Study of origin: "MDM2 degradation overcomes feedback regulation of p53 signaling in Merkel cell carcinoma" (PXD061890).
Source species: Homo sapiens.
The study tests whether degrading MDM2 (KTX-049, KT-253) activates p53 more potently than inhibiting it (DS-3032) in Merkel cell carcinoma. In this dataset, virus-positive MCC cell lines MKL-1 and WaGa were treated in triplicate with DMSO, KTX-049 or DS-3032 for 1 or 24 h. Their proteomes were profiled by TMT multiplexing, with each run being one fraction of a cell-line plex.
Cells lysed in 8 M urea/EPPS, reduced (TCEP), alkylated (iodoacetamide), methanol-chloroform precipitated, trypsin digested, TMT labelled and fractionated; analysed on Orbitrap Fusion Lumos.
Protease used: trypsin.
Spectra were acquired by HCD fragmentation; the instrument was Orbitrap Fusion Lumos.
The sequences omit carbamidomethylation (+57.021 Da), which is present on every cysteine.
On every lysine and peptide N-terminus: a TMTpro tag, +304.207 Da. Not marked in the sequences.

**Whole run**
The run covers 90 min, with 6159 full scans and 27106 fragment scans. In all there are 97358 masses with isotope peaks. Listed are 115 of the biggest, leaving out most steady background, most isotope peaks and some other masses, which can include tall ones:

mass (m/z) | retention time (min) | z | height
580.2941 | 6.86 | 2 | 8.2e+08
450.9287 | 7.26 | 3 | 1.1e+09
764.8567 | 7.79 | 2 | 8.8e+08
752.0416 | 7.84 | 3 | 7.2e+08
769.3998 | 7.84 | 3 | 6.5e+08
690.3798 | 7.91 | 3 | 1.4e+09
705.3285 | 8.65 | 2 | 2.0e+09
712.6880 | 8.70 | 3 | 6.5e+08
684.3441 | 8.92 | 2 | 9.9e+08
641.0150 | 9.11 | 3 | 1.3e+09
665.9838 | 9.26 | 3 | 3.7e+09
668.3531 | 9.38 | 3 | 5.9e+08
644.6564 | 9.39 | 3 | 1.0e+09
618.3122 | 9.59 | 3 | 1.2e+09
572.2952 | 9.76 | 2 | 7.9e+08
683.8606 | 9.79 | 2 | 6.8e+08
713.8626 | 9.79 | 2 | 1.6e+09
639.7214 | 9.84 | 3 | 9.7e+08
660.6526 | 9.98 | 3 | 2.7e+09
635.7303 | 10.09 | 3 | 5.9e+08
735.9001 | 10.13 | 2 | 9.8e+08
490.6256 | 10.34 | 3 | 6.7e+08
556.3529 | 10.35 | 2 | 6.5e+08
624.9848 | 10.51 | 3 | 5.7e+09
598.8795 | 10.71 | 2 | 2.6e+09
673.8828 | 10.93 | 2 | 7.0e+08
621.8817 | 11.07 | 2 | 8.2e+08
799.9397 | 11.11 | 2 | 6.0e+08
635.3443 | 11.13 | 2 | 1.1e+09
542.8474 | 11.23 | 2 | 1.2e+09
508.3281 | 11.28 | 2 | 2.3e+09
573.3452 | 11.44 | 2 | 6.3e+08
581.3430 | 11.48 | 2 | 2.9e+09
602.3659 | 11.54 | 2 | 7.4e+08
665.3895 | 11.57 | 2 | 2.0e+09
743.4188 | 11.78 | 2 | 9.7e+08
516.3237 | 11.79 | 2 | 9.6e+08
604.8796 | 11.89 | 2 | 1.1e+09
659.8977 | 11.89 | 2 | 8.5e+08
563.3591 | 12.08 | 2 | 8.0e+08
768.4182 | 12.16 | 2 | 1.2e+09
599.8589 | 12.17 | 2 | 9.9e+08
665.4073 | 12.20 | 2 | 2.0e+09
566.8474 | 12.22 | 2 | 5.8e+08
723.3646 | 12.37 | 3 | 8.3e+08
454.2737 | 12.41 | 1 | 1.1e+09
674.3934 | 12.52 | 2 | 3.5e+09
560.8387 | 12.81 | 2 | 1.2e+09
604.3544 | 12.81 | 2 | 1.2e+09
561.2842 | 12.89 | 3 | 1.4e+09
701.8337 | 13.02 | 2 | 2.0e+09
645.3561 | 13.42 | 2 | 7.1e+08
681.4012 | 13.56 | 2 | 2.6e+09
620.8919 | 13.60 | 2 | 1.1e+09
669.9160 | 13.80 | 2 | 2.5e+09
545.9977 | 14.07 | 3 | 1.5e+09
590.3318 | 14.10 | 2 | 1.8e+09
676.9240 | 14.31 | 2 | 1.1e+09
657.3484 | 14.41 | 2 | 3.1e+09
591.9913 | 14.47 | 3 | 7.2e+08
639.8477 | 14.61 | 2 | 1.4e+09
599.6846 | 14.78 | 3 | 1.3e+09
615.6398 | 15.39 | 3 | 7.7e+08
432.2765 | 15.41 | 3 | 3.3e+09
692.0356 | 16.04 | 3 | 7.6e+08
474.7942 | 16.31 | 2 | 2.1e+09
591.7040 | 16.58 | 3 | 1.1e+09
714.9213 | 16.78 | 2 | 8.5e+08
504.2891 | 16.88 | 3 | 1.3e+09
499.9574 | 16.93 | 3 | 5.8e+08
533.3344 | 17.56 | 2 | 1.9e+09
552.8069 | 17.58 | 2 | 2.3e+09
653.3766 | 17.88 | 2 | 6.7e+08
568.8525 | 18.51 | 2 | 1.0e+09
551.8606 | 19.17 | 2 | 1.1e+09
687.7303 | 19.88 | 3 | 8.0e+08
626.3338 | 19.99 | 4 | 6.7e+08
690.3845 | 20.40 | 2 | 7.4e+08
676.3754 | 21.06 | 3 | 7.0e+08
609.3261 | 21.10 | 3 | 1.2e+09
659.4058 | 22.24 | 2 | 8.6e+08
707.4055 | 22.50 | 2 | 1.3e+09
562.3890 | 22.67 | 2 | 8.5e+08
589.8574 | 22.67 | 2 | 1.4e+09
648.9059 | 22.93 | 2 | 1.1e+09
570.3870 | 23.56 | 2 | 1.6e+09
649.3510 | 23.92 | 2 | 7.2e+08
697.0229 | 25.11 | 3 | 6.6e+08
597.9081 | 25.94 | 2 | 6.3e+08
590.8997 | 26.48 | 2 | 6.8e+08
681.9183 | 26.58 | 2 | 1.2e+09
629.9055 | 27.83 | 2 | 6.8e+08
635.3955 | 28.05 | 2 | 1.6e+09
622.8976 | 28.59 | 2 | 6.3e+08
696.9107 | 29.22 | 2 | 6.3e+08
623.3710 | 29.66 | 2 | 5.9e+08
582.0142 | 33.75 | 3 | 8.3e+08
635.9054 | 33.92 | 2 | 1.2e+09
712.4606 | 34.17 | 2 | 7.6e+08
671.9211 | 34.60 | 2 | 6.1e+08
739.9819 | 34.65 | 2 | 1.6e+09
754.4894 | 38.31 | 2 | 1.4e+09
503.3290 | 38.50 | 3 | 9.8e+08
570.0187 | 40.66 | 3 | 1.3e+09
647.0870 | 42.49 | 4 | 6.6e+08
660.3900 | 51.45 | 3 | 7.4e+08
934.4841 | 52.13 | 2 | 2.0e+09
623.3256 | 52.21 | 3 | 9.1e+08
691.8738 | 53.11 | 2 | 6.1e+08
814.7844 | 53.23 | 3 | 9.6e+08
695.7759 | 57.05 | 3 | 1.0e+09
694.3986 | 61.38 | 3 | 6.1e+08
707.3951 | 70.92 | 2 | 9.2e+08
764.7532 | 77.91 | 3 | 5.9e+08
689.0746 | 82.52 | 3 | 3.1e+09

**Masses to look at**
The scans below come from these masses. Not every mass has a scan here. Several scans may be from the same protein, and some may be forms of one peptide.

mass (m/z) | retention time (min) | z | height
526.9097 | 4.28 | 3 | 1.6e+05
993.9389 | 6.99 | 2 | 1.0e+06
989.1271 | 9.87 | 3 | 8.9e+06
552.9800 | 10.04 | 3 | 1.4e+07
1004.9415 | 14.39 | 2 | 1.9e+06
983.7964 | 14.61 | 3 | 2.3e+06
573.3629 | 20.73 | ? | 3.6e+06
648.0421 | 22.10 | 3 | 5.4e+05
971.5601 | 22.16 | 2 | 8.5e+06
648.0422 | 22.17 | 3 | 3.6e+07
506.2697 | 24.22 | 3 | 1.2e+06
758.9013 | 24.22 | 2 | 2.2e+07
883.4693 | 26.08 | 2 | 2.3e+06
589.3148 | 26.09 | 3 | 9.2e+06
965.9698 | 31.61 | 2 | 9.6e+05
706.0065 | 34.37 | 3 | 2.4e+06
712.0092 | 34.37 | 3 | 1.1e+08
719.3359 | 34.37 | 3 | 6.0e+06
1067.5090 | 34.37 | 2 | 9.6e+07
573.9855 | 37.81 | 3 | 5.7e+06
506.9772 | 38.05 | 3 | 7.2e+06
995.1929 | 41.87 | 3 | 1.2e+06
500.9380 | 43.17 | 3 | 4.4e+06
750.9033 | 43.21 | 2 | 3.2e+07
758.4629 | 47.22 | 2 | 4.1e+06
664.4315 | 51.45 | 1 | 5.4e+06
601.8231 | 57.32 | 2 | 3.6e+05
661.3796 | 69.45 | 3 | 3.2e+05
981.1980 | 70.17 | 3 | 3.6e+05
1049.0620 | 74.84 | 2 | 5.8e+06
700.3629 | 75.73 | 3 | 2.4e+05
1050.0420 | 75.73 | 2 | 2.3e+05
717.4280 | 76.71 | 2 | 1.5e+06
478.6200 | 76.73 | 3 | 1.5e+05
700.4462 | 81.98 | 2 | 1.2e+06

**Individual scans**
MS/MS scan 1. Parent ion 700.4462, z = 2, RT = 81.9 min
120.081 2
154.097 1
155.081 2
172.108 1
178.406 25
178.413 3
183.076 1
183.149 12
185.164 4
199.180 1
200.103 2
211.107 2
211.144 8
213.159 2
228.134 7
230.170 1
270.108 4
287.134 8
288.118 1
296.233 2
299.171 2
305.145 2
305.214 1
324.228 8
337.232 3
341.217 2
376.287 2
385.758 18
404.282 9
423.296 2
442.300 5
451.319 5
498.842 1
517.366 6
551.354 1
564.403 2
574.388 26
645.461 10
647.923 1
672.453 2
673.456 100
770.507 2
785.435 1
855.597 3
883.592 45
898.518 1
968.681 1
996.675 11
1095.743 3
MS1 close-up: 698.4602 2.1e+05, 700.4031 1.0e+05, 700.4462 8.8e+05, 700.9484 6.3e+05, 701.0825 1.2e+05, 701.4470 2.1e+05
Annotated peaks: 673.456 (b4), 883.592 (b6), 574.388 (b3), 183.149 (int(PI-CO)), 996.675 (b7), 645.461 (a4), 404.282 (b1), 287.134 (y3-H2O), 324.228 (int(PII)), 211.144 (int(PI)), 228.134 (int(VQ)), 517.366 (b2), 185.164 (int(IV-CO)), 855.597 (a6), 1095.743 (b8), 376.287 (a1), 299.171 (int(VQA)), 305.145 (y3), 770.507 (b5), 341.217 (int(IVQ)), 213.159 (int(IV)), 423.296 (int(VPII)), 200.103 (int(QA)), 288.118 (y3-NH3), 305.214 (cleaved tag), 172.108 (int(QA-CO)), 968.681 (a7), 551.354 (int(PIIVQ))
Candidate: VLGVPIIVQAS
Reliability: high
Source protein: RNA-binding protein 39 (RBM39, Q14498)

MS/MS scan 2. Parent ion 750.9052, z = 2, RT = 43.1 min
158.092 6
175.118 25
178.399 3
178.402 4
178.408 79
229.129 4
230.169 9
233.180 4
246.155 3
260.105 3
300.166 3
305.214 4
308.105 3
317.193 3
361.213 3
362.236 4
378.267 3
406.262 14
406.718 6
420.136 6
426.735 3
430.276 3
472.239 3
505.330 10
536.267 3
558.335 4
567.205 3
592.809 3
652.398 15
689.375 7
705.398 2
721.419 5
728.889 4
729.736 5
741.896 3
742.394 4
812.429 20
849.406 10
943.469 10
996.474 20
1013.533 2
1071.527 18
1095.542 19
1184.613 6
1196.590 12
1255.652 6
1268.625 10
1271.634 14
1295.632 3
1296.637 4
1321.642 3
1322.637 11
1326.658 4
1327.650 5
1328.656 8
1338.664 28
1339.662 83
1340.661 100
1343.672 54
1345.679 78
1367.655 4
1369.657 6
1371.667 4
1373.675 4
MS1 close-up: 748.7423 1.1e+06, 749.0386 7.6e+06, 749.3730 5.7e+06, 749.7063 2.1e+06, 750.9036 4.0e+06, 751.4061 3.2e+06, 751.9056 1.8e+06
Annotated peaks: 175.118 (y1), 996.474 (y8), 812.429 (b4), 1095.542 (y9), 1071.527 (b6), 652.398 (b3), 406.262 (b1), 505.330 (b2), 849.406 (y7), 943.469 (b5), 689.375 (y6), 1255.652 (b8), 420.136 (int(CMQ)), 158.092 (y1-NH3), 1184.613 (b7), 305.214 (cleaved tag), 229.129 (y2-NH3), 558.335 (y5), 742.394 (precursor-NH3 2+), 300.166 (y3-NH3), 741.896 (precursor-H2O 2+), 317.193 (y3), 567.205 (int(FCMQ)), 430.276 (y4), 378.267 (a1), 246.155 (y2)
Candidate: TVFCMQLAAR
Reliability: high
Source protein: RNA-binding protein 39 (RBM39, Q14498) (or a close relative)

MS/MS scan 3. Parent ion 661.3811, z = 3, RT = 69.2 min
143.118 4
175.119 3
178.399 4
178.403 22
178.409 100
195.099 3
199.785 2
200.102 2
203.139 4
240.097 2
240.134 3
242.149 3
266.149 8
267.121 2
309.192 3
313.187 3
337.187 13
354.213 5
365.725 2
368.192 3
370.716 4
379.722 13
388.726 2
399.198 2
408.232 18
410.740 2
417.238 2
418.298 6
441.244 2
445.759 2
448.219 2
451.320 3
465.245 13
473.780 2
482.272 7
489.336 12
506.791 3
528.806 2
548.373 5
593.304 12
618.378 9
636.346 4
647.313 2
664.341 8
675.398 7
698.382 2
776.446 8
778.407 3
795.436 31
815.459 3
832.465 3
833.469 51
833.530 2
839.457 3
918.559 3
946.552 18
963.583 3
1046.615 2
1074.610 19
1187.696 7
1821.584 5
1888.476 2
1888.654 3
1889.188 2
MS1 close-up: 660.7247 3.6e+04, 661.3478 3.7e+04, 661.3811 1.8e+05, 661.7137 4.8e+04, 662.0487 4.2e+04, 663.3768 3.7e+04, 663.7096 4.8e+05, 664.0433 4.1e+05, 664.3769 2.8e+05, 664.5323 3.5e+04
Annotated peaks: 833.469 (b6), 795.436 (y8), 1074.610 (b8), 946.552 (b7), 337.187 (int(PPAA)), 465.245 (int(PPAAQ)), 593.304 (int(PPAAQQ)), 489.336 (b2), 618.378 (b3), 776.446 (b5), 266.149 (int(PPA)), 675.398 (b4), 1187.696 (b9), 418.298 (b1), 203.139 (y2), 313.187 (y3-H2O), 368.192 (int(PAAQ)), 918.559 (a7), 815.459 (b6-H2O), 778.407 (y8-NH3), 240.134 (int(PAA)), 399.198 (int(AAQQ)), 698.382 (y7), 441.244 (y4-H2O), 1046.615 (a8)
Candidate: LAEGTGLQIPPAAQQAL
Reliability: high
Source protein: RNA-binding protein 39 (RBM39, Q14498)

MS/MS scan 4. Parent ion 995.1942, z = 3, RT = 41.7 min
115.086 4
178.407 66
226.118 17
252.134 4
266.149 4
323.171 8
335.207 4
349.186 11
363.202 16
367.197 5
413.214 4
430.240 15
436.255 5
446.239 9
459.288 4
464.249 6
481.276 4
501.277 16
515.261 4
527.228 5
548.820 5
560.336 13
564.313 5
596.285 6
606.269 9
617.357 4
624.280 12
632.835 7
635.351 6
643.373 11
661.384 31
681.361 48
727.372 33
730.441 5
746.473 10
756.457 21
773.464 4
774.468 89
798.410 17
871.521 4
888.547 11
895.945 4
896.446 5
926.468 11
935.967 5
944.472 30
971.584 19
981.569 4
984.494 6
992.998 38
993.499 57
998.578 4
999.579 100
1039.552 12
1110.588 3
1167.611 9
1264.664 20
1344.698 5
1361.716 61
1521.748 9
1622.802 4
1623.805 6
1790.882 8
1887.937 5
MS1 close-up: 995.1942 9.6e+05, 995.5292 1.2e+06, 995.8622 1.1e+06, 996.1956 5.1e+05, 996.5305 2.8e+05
Annotated peaks: 999.579 (b7), 774.468 (b5), 1361.716 (y14), 993.499 (y20 2+ M+1), 681.361 (y14 2+), 992.998 (y20 2+), 727.372 (y7), 661.384 (b4), 944.472 (y19 2+), 756.457 (b5-H2O), 1264.664 (y13), 971.584 (a7), 798.410 (y8), 226.118 (int(PQ)), 501.277 (y5), 363.202 (int(PPPA)), 430.240 (y4), 560.336 (b3), 1039.552 (y10), 624.280 (int(PPPATC)), 926.468 (y9), 643.373 (b4-H2O), 746.473 (a5), 1167.611 (y12), 1521.748 (y15), 323.171 (int(PQP)), 1790.882 (y18), 632.835 (y13 2+), 464.249 (int(PPPAT)), 1623.805 (y16 M+1), 527.228 (int(PPATC)), 896.446 (y18 2+ M+1), 436.255 (int(LPQP)), 1887.937 (y19), 367.197 (int(PPAT)), 1344.698 (y14-NH3), 564.313 (int(PPGALQ)), 935.967 (y19-NH3 2+), 252.134 (int(PPG)), 1622.802 (y16), 266.149 (int(PPA)), 871.521 (b6), 895.945 (y18 2+), 981.569 (b7-H2O), 459.288 (b2), 413.214 (y4-NH3), 1110.588 (y11)
Candidate: PGTTLPQPPPATCPPGALQAPEAPASR
Reliability: high
Source protein: E3 ubiquitin-protein ligase ZNF598 (ZNF598, Q86UK7)

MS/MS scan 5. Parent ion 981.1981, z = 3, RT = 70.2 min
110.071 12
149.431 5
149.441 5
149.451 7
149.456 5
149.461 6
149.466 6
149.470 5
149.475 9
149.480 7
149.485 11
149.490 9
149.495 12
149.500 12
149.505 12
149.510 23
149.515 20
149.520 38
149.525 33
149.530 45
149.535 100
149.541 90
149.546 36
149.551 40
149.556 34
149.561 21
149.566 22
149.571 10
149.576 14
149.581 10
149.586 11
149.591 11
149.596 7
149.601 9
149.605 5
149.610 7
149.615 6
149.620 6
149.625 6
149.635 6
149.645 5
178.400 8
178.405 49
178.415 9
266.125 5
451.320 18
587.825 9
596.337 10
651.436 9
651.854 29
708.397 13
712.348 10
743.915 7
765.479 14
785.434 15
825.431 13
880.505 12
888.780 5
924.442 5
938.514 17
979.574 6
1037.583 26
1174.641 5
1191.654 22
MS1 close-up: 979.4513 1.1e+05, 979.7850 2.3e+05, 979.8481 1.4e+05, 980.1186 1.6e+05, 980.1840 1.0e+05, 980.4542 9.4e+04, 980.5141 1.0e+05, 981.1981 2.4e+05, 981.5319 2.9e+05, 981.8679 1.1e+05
Annotated peaks: 651.854 (b8 2+), 1037.583 (b6), 1191.654 (y8), 451.320 (y1), 938.514 (b5), 785.434 (b11-H2O 2+), 765.479 (y4), 825.431 (b4), 708.397 (b9 2+), 880.505 (y5), 110.071 (immonium H), 712.348 (b3), 651.436 (y3), 587.825 (b7 2+), 743.915 (b10 2+), 979.574 (y6), 1174.641 (b7)
Candidate: EYDLIVHQLATYPDVN(deam)NSIK
Reliability: high
Source protein: Vacuolar protein sorting-associated protein 26A (VPS26A, O75436)

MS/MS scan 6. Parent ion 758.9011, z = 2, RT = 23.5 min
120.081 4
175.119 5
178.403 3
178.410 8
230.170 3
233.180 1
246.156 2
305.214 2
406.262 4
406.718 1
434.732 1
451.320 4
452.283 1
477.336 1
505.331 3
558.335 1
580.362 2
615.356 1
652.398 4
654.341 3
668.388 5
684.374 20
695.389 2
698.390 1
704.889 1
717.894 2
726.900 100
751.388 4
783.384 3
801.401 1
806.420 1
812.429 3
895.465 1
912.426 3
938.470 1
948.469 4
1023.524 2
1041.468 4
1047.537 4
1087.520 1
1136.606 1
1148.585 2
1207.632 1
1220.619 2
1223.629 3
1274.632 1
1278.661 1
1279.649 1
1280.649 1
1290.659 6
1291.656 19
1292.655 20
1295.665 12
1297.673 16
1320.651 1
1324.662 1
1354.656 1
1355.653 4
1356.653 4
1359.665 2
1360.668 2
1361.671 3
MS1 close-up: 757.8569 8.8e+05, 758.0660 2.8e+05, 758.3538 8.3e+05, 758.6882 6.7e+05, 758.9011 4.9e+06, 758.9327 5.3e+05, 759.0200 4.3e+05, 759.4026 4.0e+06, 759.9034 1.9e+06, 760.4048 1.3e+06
Relative to scan 2, this peptide measures about 15.99 Da heavier. Recurring here: scan 2's b1, b2, b3, b4, y1, y2 and y5. Shifted by that mass: scan 2's b6 to 1087.520.
Annotated peaks: 726.900 (precursor-CH4SO 2+), 175.119 (y1), 120.081 (immonium F), 406.262 (b1), 948.469 (y8-CH4SO), 1047.537 (y9-CH4SO), 652.398 (b3), 505.331 (b2), 812.429 (b4), 305.214 (cleaved tag), 1023.524 (b6-CH4SO), 246.156 (y2), 801.401 (y7-CH4SO), 1136.606 (b7-CH4SO), 558.335 (y5), 1087.520 (b6), 895.465 (b5-CH4SO), 1324.662 (b9-H2O), 477.336 (a2)
Candidate: TVFCM(ox)QLAAR
Reliability: fairly high
Source protein: RNA-binding protein 39 (RBM39, Q14498) (or a close relative)

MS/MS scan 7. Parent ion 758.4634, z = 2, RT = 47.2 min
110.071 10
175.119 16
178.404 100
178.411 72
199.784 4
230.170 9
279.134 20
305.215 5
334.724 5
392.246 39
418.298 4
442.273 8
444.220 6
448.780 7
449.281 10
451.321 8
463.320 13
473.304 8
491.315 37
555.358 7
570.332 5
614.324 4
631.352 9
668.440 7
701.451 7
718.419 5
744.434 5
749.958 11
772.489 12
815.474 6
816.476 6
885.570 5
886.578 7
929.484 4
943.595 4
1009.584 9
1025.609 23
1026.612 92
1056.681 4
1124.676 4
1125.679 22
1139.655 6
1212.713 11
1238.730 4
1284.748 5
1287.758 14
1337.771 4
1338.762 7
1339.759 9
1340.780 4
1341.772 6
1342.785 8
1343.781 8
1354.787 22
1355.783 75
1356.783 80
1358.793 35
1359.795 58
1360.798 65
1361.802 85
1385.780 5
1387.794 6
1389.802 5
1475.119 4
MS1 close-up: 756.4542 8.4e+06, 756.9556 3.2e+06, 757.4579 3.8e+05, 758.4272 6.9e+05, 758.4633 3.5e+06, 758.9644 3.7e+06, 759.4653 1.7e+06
Annotated peaks: 392.246 (b1), 491.315 (b2), 1025.609 (y10), 175.119 (y1), 463.320 (a2), 772.489 (b5), 631.352 (y6), 473.304 (b2-H2O), 701.451 (b4), 444.220 (y4-NH3), 815.474 (y8), 885.570 (b6), 305.215 (cleaved tag), 744.434 (y7), 614.324 (y6-NH3), 1124.676 (y11)
Candidate: SVPLAIGLTGQR
Reliability: high
Source protein: RNA-binding protein 39 (RBM39, Q14498) (or a close relative)

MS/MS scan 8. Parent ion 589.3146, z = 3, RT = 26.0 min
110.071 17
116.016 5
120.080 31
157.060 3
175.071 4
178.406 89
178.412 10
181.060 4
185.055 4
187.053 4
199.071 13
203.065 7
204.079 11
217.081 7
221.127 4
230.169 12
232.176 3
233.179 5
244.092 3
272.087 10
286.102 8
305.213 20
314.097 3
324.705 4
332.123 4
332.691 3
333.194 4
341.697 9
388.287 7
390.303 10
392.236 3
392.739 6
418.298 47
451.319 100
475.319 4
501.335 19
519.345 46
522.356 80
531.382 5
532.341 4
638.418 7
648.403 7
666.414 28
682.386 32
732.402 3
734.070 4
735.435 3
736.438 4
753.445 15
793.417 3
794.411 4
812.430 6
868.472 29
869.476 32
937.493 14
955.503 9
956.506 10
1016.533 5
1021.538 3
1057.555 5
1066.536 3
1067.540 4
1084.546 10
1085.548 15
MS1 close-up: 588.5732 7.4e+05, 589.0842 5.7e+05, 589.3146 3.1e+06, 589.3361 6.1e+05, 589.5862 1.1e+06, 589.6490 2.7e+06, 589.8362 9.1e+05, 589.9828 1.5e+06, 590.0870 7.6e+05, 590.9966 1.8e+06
Annotated peaks: 451.319 (y1), 522.356 (y2), 418.298 (b1), 519.345 (b2), 682.386 (y3), 120.080 (immonium F), 868.472 (b5), 666.414 (b3), 305.213 (cleaved tag), 501.335 (b2-H2O), 753.445 (b4), 937.493 (b6-H2O), 199.071 (int(SE-H2O)), 956.506 (b6 M+1), 390.303 (a1), 1084.546 (b7), 955.503 (b6), 341.697 (y3 2+), 217.081 (int(SE)), 203.065 (int(SD)), 648.403 (b3-H2O), 638.418 (a3), 1067.540 (b7-H2O M+1), 185.055 (int(SD-H2O)), 175.071 (int(SD-CO)), 735.435 (b4-H2O), 1066.536 (b7-H2O), 793.417 (y4-H2O)
Candidate: ITFSDSECAK
Reliability: high
Source protein: RNA-binding protein 39 (RBM39, Q14498)

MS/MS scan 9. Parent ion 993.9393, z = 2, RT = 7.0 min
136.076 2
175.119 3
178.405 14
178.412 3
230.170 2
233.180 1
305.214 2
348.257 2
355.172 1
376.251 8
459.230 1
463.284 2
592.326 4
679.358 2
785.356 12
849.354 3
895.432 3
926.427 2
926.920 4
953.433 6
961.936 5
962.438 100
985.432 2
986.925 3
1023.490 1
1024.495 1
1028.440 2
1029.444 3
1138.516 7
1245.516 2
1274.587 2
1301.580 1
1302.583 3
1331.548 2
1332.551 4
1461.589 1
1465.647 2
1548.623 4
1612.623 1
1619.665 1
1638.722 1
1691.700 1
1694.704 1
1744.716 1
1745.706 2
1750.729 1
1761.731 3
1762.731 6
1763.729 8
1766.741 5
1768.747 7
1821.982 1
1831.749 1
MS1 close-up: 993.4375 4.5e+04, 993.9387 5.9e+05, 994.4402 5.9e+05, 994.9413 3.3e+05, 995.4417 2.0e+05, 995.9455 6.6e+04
Annotated peaks: 785.356 (y6-CH4SO), 376.251 (b1), 1138.516 (b8), 961.936 (precursor-CH4SO 2+), 592.326 (b3), 175.119 (y1), 849.354 (y6), 895.432 (b6), 679.358 (b4), 985.432 (precursor-NH3 2+), 348.257 (a1), 305.214 (cleaved tag), 463.284 (b2), 1331.548 (y11-CH4SO), 136.076 (immonium Y), 1028.440 (y8-CH4SO), 1301.580 (b9), 459.230 (y4-CH4SO), 1024.495 (b7 M+1), 1023.490 (b7)
Candidate: ASESSEQDYYSNM(ox)R
Reliability: high
Source protein: RNA-binding protein 45 (RBM45, Q8IUH3)

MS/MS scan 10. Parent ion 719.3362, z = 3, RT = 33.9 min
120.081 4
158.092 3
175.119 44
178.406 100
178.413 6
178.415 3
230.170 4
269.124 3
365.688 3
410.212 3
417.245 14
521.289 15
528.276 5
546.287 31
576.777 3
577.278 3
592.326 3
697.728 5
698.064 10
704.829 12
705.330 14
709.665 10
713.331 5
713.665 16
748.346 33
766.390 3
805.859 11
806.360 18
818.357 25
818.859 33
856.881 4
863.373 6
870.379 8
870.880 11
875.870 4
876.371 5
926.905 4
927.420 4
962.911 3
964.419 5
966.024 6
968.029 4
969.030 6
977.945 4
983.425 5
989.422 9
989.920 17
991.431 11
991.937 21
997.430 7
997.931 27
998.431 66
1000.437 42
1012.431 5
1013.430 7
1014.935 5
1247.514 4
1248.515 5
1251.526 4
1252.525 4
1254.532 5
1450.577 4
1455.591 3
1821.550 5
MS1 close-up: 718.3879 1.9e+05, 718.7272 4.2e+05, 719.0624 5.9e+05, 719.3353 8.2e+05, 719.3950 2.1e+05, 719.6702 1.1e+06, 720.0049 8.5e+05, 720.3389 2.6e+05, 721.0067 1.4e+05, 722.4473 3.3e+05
Annotated peaks: 998.431 (y8), 175.119 (y1), 818.859 (y15 2+ M+1), 748.346 (y6), 546.287 (y4), 818.357 (y15 2+), 713.665 (precursor-NH3 3+), 521.289 (b2), 417.245 (y3), 876.371 (y16 2+ M+1), 528.276 (y4-H2O), 713.331 (precursor-H2O 3+), 120.081 (immonium F), 875.870 (y16 2+), 158.092 (y1-NH3), 592.326 (b3), 766.390 (b5)
Candidate: TDASSASSFLDSDELER plus a sodium ion in place of a proton (+21.982 Da), site not determined
Reliability: fairly high
Source protein: RNA-binding protein 39 (RBM39, Q14498)

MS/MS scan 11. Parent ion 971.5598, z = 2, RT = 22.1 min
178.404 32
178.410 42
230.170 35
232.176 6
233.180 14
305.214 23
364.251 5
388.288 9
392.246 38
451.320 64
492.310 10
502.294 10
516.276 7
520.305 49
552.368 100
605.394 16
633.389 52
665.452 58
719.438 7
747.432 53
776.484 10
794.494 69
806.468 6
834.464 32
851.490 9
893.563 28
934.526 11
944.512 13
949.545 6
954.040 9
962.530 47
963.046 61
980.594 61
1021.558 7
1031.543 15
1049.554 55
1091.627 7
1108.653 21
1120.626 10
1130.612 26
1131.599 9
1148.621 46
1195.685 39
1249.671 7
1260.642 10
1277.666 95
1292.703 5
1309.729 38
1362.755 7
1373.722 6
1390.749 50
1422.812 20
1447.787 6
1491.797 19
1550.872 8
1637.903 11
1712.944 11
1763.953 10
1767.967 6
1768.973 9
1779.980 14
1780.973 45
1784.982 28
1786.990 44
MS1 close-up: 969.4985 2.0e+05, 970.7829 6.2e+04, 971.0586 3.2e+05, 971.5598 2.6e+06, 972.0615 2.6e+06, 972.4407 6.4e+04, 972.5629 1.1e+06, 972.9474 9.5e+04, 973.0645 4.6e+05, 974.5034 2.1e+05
Annotated peaks: 552.368 (y2), 1277.666 (b9), 794.494 (y4), 451.320 (y1), 980.594 (y6), 963.046 (precursor-NH3 2+), 665.452 (y3), 1049.554 (b7), 747.432 (b4), 633.389 (b3), 1390.749 (b10), 520.305 (b2), 962.530 (b6), 1148.621 (b8), 1195.685 (y8), 1309.729 (y9), 392.246 (b1), 834.464 (b5), 893.563 (y5), 1130.612 (b8-H2O), 305.214 (cleaved tag), 1108.653 (y7), 1422.812 (y10), 1491.797 (b11), 605.394 (a3), 1031.543 (b7-H2O), 944.512 (b6-H2O), 934.526 (a6), 776.484 (y4-H2O), 502.294 (b2-H2O), 492.310 (a2), 1120.626 (a8), 1260.642 (b9-NH3), 1131.599 (b8-NH3), 1550.872 (y11), 1021.558 (a7), 1249.671 (a9), 719.438 (a4), 1362.755 (a10), 1091.627 (y7-NH3), 1373.722 (b10-NH3), 806.468 (a5), 1292.703 (y9-NH3), 364.251 (a1)
Candidate: SQLNSQSVEITK
Reliability: high
Source protein: General vesicular transport factor p115 (USO1, O60763)

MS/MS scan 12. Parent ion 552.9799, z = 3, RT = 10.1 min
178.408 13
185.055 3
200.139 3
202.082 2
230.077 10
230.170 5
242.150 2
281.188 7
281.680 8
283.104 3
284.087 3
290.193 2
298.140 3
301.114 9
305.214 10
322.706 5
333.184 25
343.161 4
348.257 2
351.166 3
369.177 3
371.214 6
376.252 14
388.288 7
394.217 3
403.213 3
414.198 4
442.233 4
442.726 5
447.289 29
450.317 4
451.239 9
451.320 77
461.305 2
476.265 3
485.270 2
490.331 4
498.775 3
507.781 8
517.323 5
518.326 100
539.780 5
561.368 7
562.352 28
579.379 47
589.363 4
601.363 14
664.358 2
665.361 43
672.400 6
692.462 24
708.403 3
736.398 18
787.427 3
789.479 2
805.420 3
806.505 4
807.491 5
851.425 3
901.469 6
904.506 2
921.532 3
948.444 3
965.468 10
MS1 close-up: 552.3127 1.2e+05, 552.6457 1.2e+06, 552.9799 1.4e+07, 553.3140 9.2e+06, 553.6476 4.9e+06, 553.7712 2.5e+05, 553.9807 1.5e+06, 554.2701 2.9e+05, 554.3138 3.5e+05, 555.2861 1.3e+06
Annotated peaks: 518.326 (b3), 451.320 (y1), 579.379 (y2), 665.361 (b4), 447.289 (b2), 562.352 (y2-NH3), 692.462 (y3), 736.398 (b5), 601.363 (b4-CH4SO), 376.252 (b1), 965.468 (b7), 230.077 (int(N(deam)N)), 305.214 (cleaved tag), 301.114 (int(AN(deam)N)), 281.680 (y2-NH3 2+), 561.368 (y2-H2O), 901.469 (b7-CH4SO), 672.400 (b5-CH4SO), 806.505 (y4), 343.161 (int(N(deam)NL)), 490.331 (a3), 414.198 (int(AN(deam)NL)), 787.427 (b6-CH4SO), 921.532 (y5), 708.403 (a5), 851.425 (b6), 948.444 (b7-NH3), 290.193 (y2 2+), 242.150 (int(LQ)), 904.506 (y5-NH3), 348.257 (a1), 202.082 (int(N(deam)N-CO)), 789.479 (y4-NH3)
Candidate: AAAM(ox)AN(deam)NLQK
Reliability: fairly high
Runners-up: AAAM(ox)ANN(deam)LQK [very low]
Same sequence; the site is what is uncertain.
Source protein: RNA-binding protein 39 (RBM39, Q14498)

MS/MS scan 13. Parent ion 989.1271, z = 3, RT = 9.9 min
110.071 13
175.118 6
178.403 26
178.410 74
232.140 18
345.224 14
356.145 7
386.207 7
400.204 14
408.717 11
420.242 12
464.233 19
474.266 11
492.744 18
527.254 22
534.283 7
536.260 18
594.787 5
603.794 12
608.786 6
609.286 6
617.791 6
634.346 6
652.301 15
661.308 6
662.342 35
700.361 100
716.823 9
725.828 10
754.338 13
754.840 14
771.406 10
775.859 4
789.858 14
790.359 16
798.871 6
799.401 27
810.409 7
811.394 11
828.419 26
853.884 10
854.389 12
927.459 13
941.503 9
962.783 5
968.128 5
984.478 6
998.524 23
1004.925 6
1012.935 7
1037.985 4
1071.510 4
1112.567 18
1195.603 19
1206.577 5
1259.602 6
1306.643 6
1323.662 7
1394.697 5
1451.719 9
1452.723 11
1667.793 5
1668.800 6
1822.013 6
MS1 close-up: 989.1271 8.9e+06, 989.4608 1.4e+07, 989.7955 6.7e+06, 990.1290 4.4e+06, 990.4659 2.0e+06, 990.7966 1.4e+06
Annotated peaks: 700.361 (y6), 662.342 (b3), 799.401 (b4), 828.419 (y7), 998.524 (y9), 527.254 (b7-H2O 2+), 464.233 (b5 2+), 1195.603 (y11-CH4SO), 492.744 (b6 2+), 1112.567 (y10), 536.260 (b7 2+), 232.140 (y2), 790.359 (b12 2+ M+1), 652.301 (b9-H2O 2+), 345.224 (y3), 400.204 (b4 2+), 754.840 (b11 2+ M+1), 789.858 (b12 2+), 754.338 (b11 2+), 110.071 (immonium H), 927.459 (b5), 420.242 (b1), 854.389 (b13 2+ M+1), 811.394 (y7-NH3), 474.266 (y4), 1452.723 (y14-CH4SO M+1), 771.406 (a4), 725.828 (b10 2+), 853.884 (b13 2+), 716.823 (b10-H2O 2+), 941.503 (y8), 1451.719 (y14-CH4SO), 356.145 (int(PEE)), 1323.662 (y12-CH4SO), 1012.935 (b16 2+), 810.409 (y7-H2O), 534.283 (b2), 661.308 (b9 2+), 1668.800 (y16-CH4SO M+1), 175.118 (y1), 984.478 (b6), 609.286 (b8-H2O 2+ M+1), 617.791 (b8 2+), 1259.602 (y11), 634.346 (a3), 608.786 (b8-H2O 2+), 1394.697 (y13-CH4SO), 1667.793 (y16-CH4SO), 1071.510 (b7)
Candidate: DNQHQGSYSEGAQM(ox)NGIQPEEIGR
Reliability: high
Source protein: General vesicular transport factor p115 (USO1, O60763)

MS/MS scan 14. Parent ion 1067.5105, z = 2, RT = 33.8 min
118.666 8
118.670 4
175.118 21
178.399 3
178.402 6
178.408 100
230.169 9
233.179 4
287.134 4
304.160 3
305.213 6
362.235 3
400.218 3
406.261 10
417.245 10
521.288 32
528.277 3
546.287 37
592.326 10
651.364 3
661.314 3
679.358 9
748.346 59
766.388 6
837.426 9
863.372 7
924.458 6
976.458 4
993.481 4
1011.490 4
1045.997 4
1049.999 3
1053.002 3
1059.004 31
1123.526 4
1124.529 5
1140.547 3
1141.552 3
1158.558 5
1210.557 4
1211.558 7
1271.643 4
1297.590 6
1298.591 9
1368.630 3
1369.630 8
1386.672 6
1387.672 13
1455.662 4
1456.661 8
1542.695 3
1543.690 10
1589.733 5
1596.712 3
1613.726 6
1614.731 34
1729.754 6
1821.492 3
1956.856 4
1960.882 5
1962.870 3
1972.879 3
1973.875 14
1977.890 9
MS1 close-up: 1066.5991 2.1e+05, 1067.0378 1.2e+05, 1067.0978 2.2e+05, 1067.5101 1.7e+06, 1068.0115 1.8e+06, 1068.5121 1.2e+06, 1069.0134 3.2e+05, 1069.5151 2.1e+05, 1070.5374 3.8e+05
Relative to scan 10, the neutral mass is about 21.98 Da lighter. Shared peaks include that scan's b2, b3, b5, y1, y3, y4 and y6. Shifted by that mass: scan 10's y8 to 976.458.
Annotated peaks: 748.346 (y6), 546.287 (y4), 521.288 (b2), 175.118 (y1), 406.261 (b1), 592.326 (b3), 417.245 (y3), 837.426 (b6), 1298.591 (y11 M+1), 679.358 (b4), 863.372 (y7), 766.388 (b5), 1386.672 (b11), 924.458 (b7), 1297.590 (y11), 1613.726 (y15), 305.213 (cleaved tag), 1124.529 (y9 M+1), 1158.558 (b9), 287.134 (y2-NH3), 1271.643 (b10), 1210.557 (y10), 1011.490 (b8), 993.481 (b8-H2O), 1455.662 (y13), 976.458 (y8), 1123.526 (y9), 661.314 (y5), 1141.552 (b9-H2O M+1), 1368.630 (y12), 1542.695 (y14), 1140.547 (b9-H2O), 528.277 (y4-H2O), 400.218 (y3-NH3), 304.160 (y2), 651.364 (a4), 1596.712 (y15-NH3)
Candidate: TDASSASSFLDSDELER
Reliability: high
Source protein: RNA-binding protein 39 (RBM39, Q14498)

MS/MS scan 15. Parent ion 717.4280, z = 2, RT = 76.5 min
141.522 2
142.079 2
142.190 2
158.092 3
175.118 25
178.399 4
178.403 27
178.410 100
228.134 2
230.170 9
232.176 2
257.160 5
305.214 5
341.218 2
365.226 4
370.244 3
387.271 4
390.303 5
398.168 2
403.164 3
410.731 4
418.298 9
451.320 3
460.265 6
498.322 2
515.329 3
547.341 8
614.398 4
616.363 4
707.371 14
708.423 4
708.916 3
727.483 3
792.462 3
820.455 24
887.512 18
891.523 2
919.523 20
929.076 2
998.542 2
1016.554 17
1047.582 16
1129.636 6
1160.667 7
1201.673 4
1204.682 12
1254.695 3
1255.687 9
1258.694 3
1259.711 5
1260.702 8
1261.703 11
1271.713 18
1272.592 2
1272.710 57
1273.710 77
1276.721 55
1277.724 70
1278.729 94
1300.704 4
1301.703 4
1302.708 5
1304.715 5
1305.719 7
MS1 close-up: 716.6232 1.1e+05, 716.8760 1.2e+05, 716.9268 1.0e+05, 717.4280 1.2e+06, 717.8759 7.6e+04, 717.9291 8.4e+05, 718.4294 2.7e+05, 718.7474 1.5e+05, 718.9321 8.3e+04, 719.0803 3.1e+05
Annotated peaks: 175.118 (y1), 820.455 (b4), 919.523 (b5), 887.512 (y7), 1016.554 (y8), 1047.582 (b6), 707.371 (b3), 418.298 (b1), 547.341 (b2), 1160.667 (b7), 257.160 (y2-NH3), 305.214 (cleaved tag), 390.303 (a1), 708.423 (precursor-H2O 2+), 614.398 (y5), 387.271 (y3), 370.244 (y3-NH3), 515.329 (y4), 158.092 (y1-NH3), 708.916 (precursor-NH3 2+), 403.164 (int(ECL)), 727.483 (y6), 792.462 (a4), 891.523 (a5), 341.218 (int(LVQ)), 998.542 (y8-H2O)
Candidate: LECLVQLVR
Reliability: high
Source protein: Ankyrin repeat domain-containing protein 10 (ANKRD10, Q9NXR5)

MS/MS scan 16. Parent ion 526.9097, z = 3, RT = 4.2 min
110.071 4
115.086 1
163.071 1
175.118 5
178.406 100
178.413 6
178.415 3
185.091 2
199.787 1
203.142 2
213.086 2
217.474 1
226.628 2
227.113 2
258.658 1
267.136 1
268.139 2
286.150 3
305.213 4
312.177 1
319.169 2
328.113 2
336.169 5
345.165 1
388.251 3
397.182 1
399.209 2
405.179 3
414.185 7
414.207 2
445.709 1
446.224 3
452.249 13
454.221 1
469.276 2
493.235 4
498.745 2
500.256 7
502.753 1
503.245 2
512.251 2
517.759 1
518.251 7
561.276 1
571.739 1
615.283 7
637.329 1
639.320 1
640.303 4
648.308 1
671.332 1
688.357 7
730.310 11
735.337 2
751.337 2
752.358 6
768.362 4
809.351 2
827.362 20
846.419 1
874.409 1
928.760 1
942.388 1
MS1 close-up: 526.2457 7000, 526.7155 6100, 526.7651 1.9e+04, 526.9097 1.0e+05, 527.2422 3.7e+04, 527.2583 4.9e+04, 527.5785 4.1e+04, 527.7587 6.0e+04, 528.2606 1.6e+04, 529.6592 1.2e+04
Annotated peaks: 827.362 (y7), 452.249 (b1), 730.310 (y6), 500.256 (y4), 615.283 (y5), 414.185 (y7 2+), 688.357 (b4-CH4SO), 752.358 (b4), 175.118 (y1), 305.213 (cleaved tag), 110.071 (immonium H), 405.179 (y7-H2O 2+), 399.209 (y3), 328.113 (int(DPD)), 809.351 (y7-H2O), 942.388 (y8), 637.329 (b3), 312.177 (y2)
Candidate: M(ox)QGDPDDTSHR
Reliability: high
Source protein: E3 ubiquitin-protein ligase ZNF598 (ZNF598, Q86UK7)

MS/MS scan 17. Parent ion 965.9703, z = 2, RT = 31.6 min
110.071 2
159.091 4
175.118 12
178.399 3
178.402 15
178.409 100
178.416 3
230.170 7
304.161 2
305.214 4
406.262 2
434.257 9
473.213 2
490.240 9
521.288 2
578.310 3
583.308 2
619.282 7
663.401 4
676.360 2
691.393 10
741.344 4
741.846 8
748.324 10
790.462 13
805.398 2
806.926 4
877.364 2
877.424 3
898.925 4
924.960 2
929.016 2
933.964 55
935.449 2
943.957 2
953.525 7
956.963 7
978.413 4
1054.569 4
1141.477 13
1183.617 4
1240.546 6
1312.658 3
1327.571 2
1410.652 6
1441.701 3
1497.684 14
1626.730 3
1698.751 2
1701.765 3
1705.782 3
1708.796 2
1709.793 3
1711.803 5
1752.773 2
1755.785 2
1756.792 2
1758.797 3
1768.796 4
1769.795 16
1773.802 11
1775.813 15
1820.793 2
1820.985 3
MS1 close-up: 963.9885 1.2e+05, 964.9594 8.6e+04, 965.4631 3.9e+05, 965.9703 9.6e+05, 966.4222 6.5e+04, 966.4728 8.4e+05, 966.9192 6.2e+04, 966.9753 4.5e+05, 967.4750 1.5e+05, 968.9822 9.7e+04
Annotated peaks: 1497.684 (y12), 1141.477 (y8), 790.462 (b5), 175.118 (y1), 748.324 (y5), 691.393 (b4), 434.257 (b1), 490.240 (y3), 619.282 (y4), 956.963 (precursor-H2O 2+), 953.525 (b6), 1240.546 (y9), 1410.652 (y11), 978.413 (y7), 1054.569 (b7), 159.091 (immonium W), 305.214 (cleaved tag), 1183.617 (b8), 663.401 (a4), 578.310 (b3), 1441.701 (b10), 1312.658 (b9), 406.262 (a1), 521.288 (b2), 304.161 (y2), 473.213 (y3-NH3), 877.364 (y6)
Candidate: ESGLVYTEEEWER
Reliability: high
Source protein: Isoform 2 of OTU domain-containing protein 7A (OTUD7A, Q8TE49-2)

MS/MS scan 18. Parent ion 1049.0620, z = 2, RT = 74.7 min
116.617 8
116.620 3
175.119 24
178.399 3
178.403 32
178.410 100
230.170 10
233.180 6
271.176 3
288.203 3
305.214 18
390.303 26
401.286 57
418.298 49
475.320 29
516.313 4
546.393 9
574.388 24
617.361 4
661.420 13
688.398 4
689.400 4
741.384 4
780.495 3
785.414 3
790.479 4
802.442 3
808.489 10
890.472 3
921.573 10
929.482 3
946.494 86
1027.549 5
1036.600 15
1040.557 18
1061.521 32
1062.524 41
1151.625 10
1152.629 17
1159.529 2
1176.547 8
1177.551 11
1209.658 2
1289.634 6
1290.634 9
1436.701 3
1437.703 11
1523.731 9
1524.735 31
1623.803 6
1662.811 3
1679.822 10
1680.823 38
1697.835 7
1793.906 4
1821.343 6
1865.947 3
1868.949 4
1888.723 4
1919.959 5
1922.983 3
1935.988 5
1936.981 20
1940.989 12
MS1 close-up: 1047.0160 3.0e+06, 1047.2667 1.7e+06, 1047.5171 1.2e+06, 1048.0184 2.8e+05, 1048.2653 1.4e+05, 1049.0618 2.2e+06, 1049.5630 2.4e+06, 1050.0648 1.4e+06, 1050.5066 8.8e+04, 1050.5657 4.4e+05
Annotated peaks: 946.494 (y9), 401.286 (y3), 418.298 (b1), 1062.524 (y10 M+1), 1061.521 (y10), 475.320 (b2), 390.303 (a1), 574.388 (b3), 175.119 (y1), 305.214 (cleaved tag), 1036.600 (b7), 661.420 (b4), 1177.551 (y11 M+1), 808.489 (b5), 1151.625 (b8), 921.573 (b6), 1679.822 (y16), 1290.634 (y12 M+1), 546.393 (a3), 1523.731 (y14), 1176.547 (y11), 1289.634 (y12), 790.479 (b5-H2O), 617.361 (y5), 516.313 (y4), 688.398 (y6), 780.495 (a5), 802.442 (y7), 288.203 (y2), 785.414 (y7-NH3), 271.176 (y2-NH3), 1436.701 (y13), 1159.529 (y11-NH3)
Candidate: IGVSFIDDGSNATDLLR
Reliability: high
Source protein: RNA-binding protein 45 (RBM45, Q8IUH3)

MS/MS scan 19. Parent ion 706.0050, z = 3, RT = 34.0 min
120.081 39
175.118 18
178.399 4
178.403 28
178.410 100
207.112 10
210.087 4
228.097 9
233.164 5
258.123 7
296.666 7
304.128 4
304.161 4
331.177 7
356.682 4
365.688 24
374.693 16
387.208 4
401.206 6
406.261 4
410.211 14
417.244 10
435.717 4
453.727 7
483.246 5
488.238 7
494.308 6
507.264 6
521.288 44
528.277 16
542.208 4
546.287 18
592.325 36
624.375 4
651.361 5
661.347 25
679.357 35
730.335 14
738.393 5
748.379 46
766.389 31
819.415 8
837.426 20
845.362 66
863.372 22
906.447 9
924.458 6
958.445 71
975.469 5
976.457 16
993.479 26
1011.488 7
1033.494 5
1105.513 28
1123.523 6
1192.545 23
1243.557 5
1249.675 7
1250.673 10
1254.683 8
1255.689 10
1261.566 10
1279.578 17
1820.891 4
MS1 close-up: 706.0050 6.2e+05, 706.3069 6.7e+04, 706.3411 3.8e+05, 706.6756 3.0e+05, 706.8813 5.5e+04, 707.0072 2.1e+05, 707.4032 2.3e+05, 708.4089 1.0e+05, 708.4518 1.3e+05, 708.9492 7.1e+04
Annotated peaks: 958.445 (y8), 845.362 (y7), 748.379 (b5-H2O), 521.288 (b2), 120.081 (immonium F), 592.325 (b3), 679.357 (b4), 766.389 (b5), 1105.513 (y9), 993.479 (b8-H2O), 661.347 (b4-H2O), 1192.545 (y10), 837.426 (b6), 546.287 (y4), 175.118 (y1), 1279.578 (y11), 528.277 (y4-H2O), 730.335 (y6), 417.244 (y3), 1261.566 (y11-H2O), 906.447 (b7-H2O), 819.415 (b6-H2O), 1011.488 (b8), 924.458 (b7), 738.393 (a5), 651.361 (a4), 406.261 (b1), 304.161 (y2)
Candidate: TDASSASSFLDS(-h2o)DELER
Reliability: low
Runners-up: TDASSASSFLDSD(-h2o)ELER [low]
Same sequence; the site is what is uncertain.
Source protein: RNA-binding protein 39 (RBM39, Q14498)

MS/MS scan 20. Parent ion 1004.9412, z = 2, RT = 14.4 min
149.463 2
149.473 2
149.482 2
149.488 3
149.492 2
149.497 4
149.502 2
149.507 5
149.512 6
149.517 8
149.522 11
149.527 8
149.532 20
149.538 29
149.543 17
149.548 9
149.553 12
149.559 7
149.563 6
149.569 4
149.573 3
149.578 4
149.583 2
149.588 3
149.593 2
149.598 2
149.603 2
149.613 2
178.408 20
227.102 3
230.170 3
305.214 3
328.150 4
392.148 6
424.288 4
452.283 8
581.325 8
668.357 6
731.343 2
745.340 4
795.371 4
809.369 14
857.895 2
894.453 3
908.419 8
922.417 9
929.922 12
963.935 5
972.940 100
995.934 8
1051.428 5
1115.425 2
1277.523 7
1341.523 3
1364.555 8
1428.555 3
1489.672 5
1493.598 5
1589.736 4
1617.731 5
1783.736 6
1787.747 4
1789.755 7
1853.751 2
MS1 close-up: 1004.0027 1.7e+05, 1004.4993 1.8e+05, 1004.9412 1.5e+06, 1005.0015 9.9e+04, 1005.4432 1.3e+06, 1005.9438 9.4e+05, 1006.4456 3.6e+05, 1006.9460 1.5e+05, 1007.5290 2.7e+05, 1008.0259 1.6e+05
Annotated peaks: 972.940 (precursor-CH4SO 2+), 581.325 (b2), 995.934 (precursor-H2O 2+), 1364.555 (y13-CH4SO), 452.283 (b1), 1277.523 (y12-CH4SO), 392.148 (y3), 668.357 (b3), 1489.672 (b11), 1617.731 (b12), 1493.598 (y14-CH4SO), 1051.428 (y10-CH4SO), 424.288 (a1), 1589.736 (a12), 328.150 (y3-CH4SO), 1341.523 (y12), 1428.555 (y13), 305.214 (cleaved tag), 894.453 (b5), 1115.425 (y10)
Candidate: FESPESQASAEQPEM(ox) with a sodium ion in place of a proton (+21.982 Da) (unlocalised)
Reliability: low
Source protein: Vacuolar protein sorting-associated protein 26A (VPS26A, O75436), if the peptide is right

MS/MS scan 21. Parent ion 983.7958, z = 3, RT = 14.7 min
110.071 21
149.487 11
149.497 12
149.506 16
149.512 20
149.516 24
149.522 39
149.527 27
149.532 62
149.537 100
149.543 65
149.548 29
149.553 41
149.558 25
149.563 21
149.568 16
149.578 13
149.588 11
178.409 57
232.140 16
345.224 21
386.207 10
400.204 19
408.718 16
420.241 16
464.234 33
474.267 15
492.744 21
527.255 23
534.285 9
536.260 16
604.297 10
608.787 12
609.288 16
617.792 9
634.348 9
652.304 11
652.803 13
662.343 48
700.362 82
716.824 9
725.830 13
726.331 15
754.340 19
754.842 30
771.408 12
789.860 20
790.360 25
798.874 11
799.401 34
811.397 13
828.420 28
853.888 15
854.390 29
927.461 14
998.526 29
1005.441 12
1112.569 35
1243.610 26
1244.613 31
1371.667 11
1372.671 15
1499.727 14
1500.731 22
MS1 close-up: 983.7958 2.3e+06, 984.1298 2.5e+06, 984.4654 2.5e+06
Against scan 13, this peptide measures about 15.99 Da lighter. Recurring here: scan 13's b13 2+, y2, y3, y4, y6, y7, y9 and y10. Moved by the same mass: that scan's y11 to 1243.610.
Annotated peaks: 700.362 (y6), 662.343 (b3), 1112.569 (y10), 799.401 (b4), 464.234 (b5 2+), 1244.613 (y11 M+1), 754.842 (b11 2+ M+1), 854.390 (b13 2+ M+1), 998.526 (y9), 828.420 (y7), 1243.610 (y11), 790.360 (b12 2+ M+1), 527.255 (b7-H2O 2+), 1500.731 (y14 M+1), 110.071 (immonium H), 345.224 (y3), 492.744 (b6 2+), 789.860 (b12 2+), 754.340 (b11 2+), 400.204 (b4 2+), 536.260 (b7 2+), 420.241 (b1), 609.288 (b8-H2O 2+ M+1), 232.140 (y2), 474.267 (y4), 853.888 (b13 2+), 1372.671 (y12 M+1), 726.331 (b10 2+ M+1), 927.461 (b5), 1499.727 (y14), 725.830 (b10 2+), 811.397 (y7-NH3), 652.803 (b9-H2O 2+ M+1), 608.787 (b8-H2O 2+), 771.408 (a4), 1371.667 (y12), 652.304 (b9-H2O 2+), 716.824 (b10-H2O 2+), 634.348 (a3), 534.285 (b2), 617.792 (b8 2+)
Candidate: DNQHQGSYSEGAQMNGIQPEEIGR
Reliability: high
Source protein: General vesicular transport factor p115 (USO1, O60763)

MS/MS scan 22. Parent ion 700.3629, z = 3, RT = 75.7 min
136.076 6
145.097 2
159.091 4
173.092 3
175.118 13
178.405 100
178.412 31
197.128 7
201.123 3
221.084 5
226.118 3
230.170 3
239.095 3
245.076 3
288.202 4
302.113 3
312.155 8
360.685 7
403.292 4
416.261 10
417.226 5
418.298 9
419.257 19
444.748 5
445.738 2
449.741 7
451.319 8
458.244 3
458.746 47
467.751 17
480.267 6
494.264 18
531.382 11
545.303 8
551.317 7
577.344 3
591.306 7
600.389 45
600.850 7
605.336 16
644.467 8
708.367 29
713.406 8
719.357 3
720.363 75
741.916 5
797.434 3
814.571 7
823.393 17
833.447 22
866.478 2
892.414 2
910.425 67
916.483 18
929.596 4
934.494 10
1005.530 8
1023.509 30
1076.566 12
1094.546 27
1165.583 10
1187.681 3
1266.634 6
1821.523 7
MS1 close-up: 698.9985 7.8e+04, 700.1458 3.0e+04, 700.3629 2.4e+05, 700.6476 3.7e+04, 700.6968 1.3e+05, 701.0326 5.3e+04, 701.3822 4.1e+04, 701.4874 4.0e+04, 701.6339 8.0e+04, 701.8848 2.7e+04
Annotated peaks: 720.363 (b3), 910.425 (y7), 1023.509 (y8), 708.367 (y5), 1094.546 (y9), 833.447 (b4), 419.257 (b1), 916.483 (b5-H2O), 823.393 (y6), 605.336 (b2), 175.118 (y1), 1076.566 (b7), 1165.583 (y10), 416.261 (y3), 934.494 (b5), 1005.530 (b6), 545.303 (y4), 136.076 (immonium Y), 1266.634 (y11), 288.202 (y2), 159.091 (immonium W), 201.123 (int(LS)), 577.344 (a2), 302.113 (int(WD)), 173.092 (int(TA)), 892.414 (y7-H2O), 145.097 (int(TA-CO))
Candidate: NWDLTAALSDYEQLR
Reliability: high
Source protein: Isoform 2 of OTU domain-containing protein 7A (OTUD7A, Q8TE49-2) (or a close relative)

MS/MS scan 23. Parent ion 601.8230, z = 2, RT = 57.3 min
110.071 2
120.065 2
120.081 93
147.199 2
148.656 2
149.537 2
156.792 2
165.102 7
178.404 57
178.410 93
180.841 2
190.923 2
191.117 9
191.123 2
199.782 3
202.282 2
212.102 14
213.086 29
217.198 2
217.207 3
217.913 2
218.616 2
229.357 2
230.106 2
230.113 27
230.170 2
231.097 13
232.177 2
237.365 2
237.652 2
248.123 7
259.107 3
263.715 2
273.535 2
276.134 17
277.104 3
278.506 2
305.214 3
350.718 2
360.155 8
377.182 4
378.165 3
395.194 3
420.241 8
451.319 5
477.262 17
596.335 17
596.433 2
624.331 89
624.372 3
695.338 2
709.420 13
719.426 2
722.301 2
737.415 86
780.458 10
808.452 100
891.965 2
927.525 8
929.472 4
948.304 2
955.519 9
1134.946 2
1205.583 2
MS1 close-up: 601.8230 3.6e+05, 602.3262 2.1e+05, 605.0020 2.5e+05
Annotated peaks: 808.452 (b5), 120.081 (immonium F), 624.331 (b3), 737.415 (b4), 230.113 (y2-H2O), 276.134 (int(FQ)), 477.262 (b2), 596.335 (a3), 709.420 (a4), 231.097 (y2-NH3), 780.458 (a5), 955.519 (b6), 420.241 (b1), 927.525 (a6), 248.123 (y2), 377.182 (y3-H2O), 395.194 (y3), 378.165 (y3-NH3), 305.214 (cleaved tag), 120.065 (y1)
Candidate: DGFLAFQT
Reliability: high
Source protein: Trafficking protein particle complex subunit 1 (TRAPPC1, Q9Y5R8)

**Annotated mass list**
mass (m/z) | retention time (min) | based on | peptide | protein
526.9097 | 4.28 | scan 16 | M(ox)QGDPDDTSHR | ZNF598
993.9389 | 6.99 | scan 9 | ASESSEQDYYSNM(ox)R | RBM45
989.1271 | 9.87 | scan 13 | DNQHQGSYSEGAQM(ox)NGIQPEEIGR | USO1
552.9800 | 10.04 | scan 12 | AAAM(ox)AN(deam)NLQK (site uncertain) | RBM39
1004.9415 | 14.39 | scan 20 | FESPESQASAEQPEM(ox) plus a sodium ion in place of a proton (+21.982 Da), site not determined (only a guess) | VPS26A, if the peptide is right
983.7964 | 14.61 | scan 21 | DNQHQGSYSEGAQMNGIQPEEIGR | USO1
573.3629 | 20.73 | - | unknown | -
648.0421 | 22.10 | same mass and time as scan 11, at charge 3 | SQLNSQSVEITK | USO1
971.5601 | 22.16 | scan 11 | SQLNSQSVEITK | USO1
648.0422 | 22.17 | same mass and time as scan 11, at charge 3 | SQLNSQSVEITK | USO1
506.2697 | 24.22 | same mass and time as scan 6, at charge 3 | TVFCM(ox)QLAAR | RBM39 (or a close relative)
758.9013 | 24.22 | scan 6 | TVFCM(ox)QLAAR | RBM39 (or a close relative)
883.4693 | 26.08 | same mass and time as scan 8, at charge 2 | ITFSDSECAK | RBM39
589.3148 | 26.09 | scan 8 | ITFSDSECAK | RBM39
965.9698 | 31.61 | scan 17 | ESGLVYTEEEWER | OTUD7A
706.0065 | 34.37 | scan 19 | TDASSASSFLDS(-h2o)DELER (site uncertain) | RBM39
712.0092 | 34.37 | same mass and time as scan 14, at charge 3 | TDASSASSFLDSDELER | RBM39
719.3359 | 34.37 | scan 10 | TDASSASSFLDSDELER with a sodium ion in place of a proton (+21.982 Da); the site is not settled | RBM39
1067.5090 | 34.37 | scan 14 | TDASSASSFLDSDELER | RBM39
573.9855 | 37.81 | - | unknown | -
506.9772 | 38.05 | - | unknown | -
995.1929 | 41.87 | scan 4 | PGTTLPQPPPATCPPGALQAPEAPASR | ZNF598
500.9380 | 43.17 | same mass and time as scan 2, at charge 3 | TVFCMQLAAR | RBM39 (or a close relative)
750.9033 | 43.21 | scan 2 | TVFCMQLAAR | RBM39 (or a close relative)
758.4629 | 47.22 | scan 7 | SVPLAIGLTGQR | RBM39 (or a close relative)
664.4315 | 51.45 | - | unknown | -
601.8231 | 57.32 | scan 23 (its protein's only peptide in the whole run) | DGFLAFQT | TRAPPC1 (rests on one peptide)
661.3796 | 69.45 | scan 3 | LAEGTGLQIPPAAQQAL | RBM39
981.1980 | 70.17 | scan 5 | EYDLIVHQLATYPDVN(deam)NSIK | VPS26A
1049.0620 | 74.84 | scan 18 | IGVSFIDDGSNATDLLR | RBM45
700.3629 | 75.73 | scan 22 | NWDLTAALSDYEQLR | OTUD7A (or a close relative)
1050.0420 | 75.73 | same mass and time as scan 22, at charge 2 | NWDLTAALSDYEQLR | OTUD7A (or a close relative)
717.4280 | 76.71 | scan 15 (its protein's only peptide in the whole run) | LECLVQLVR | ANKRD10 (rests on one peptide)
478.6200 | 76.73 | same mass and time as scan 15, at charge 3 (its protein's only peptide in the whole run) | LECLVQLVR | ANKRD10 (rests on one peptide)
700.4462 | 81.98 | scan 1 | VLGVPIIVQAS | RBM39

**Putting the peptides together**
- Scans 1, 2, 3, 6, 7, 8, 10, 12, 14 and 19: 7 peptides of RNA-binding protein 39 (RBM39, Q14498). These scans cover residues 154-163, 206-228, 235-244, 296-305, 330-346 and 363-379 of its 530 residues. 2 of the peptides could also come from a close relative.
- Scans 4 and 16: 2 peptides of E3 ubiquitin-protein ligase ZNF598 (ZNF598, Q86UK7). These scans cover residues 174-184 and 598-624 of its 904 residues.
- Scans 9 and 18: 2 peptides of RNA-binding protein 45 (RBM45, Q8IUH3). These scans cover residues 196-209 and 317-333 of its 476 residues.
- Scans 11, 13 and 21: 2 peptides of General vesicular transport factor p115 (USO1, O60763). These scans cover residues 711-734 and 799-810 of its 962 residues.
- Scans 17 and 22: 2 peptides of Isoform 2 of OTU domain-containing protein 7A (OTUD7A, Q8TE49-2). These scans cover residues 53-67 and 260-272 of its 933 residues. 1 of the peptides could also come from a close relative.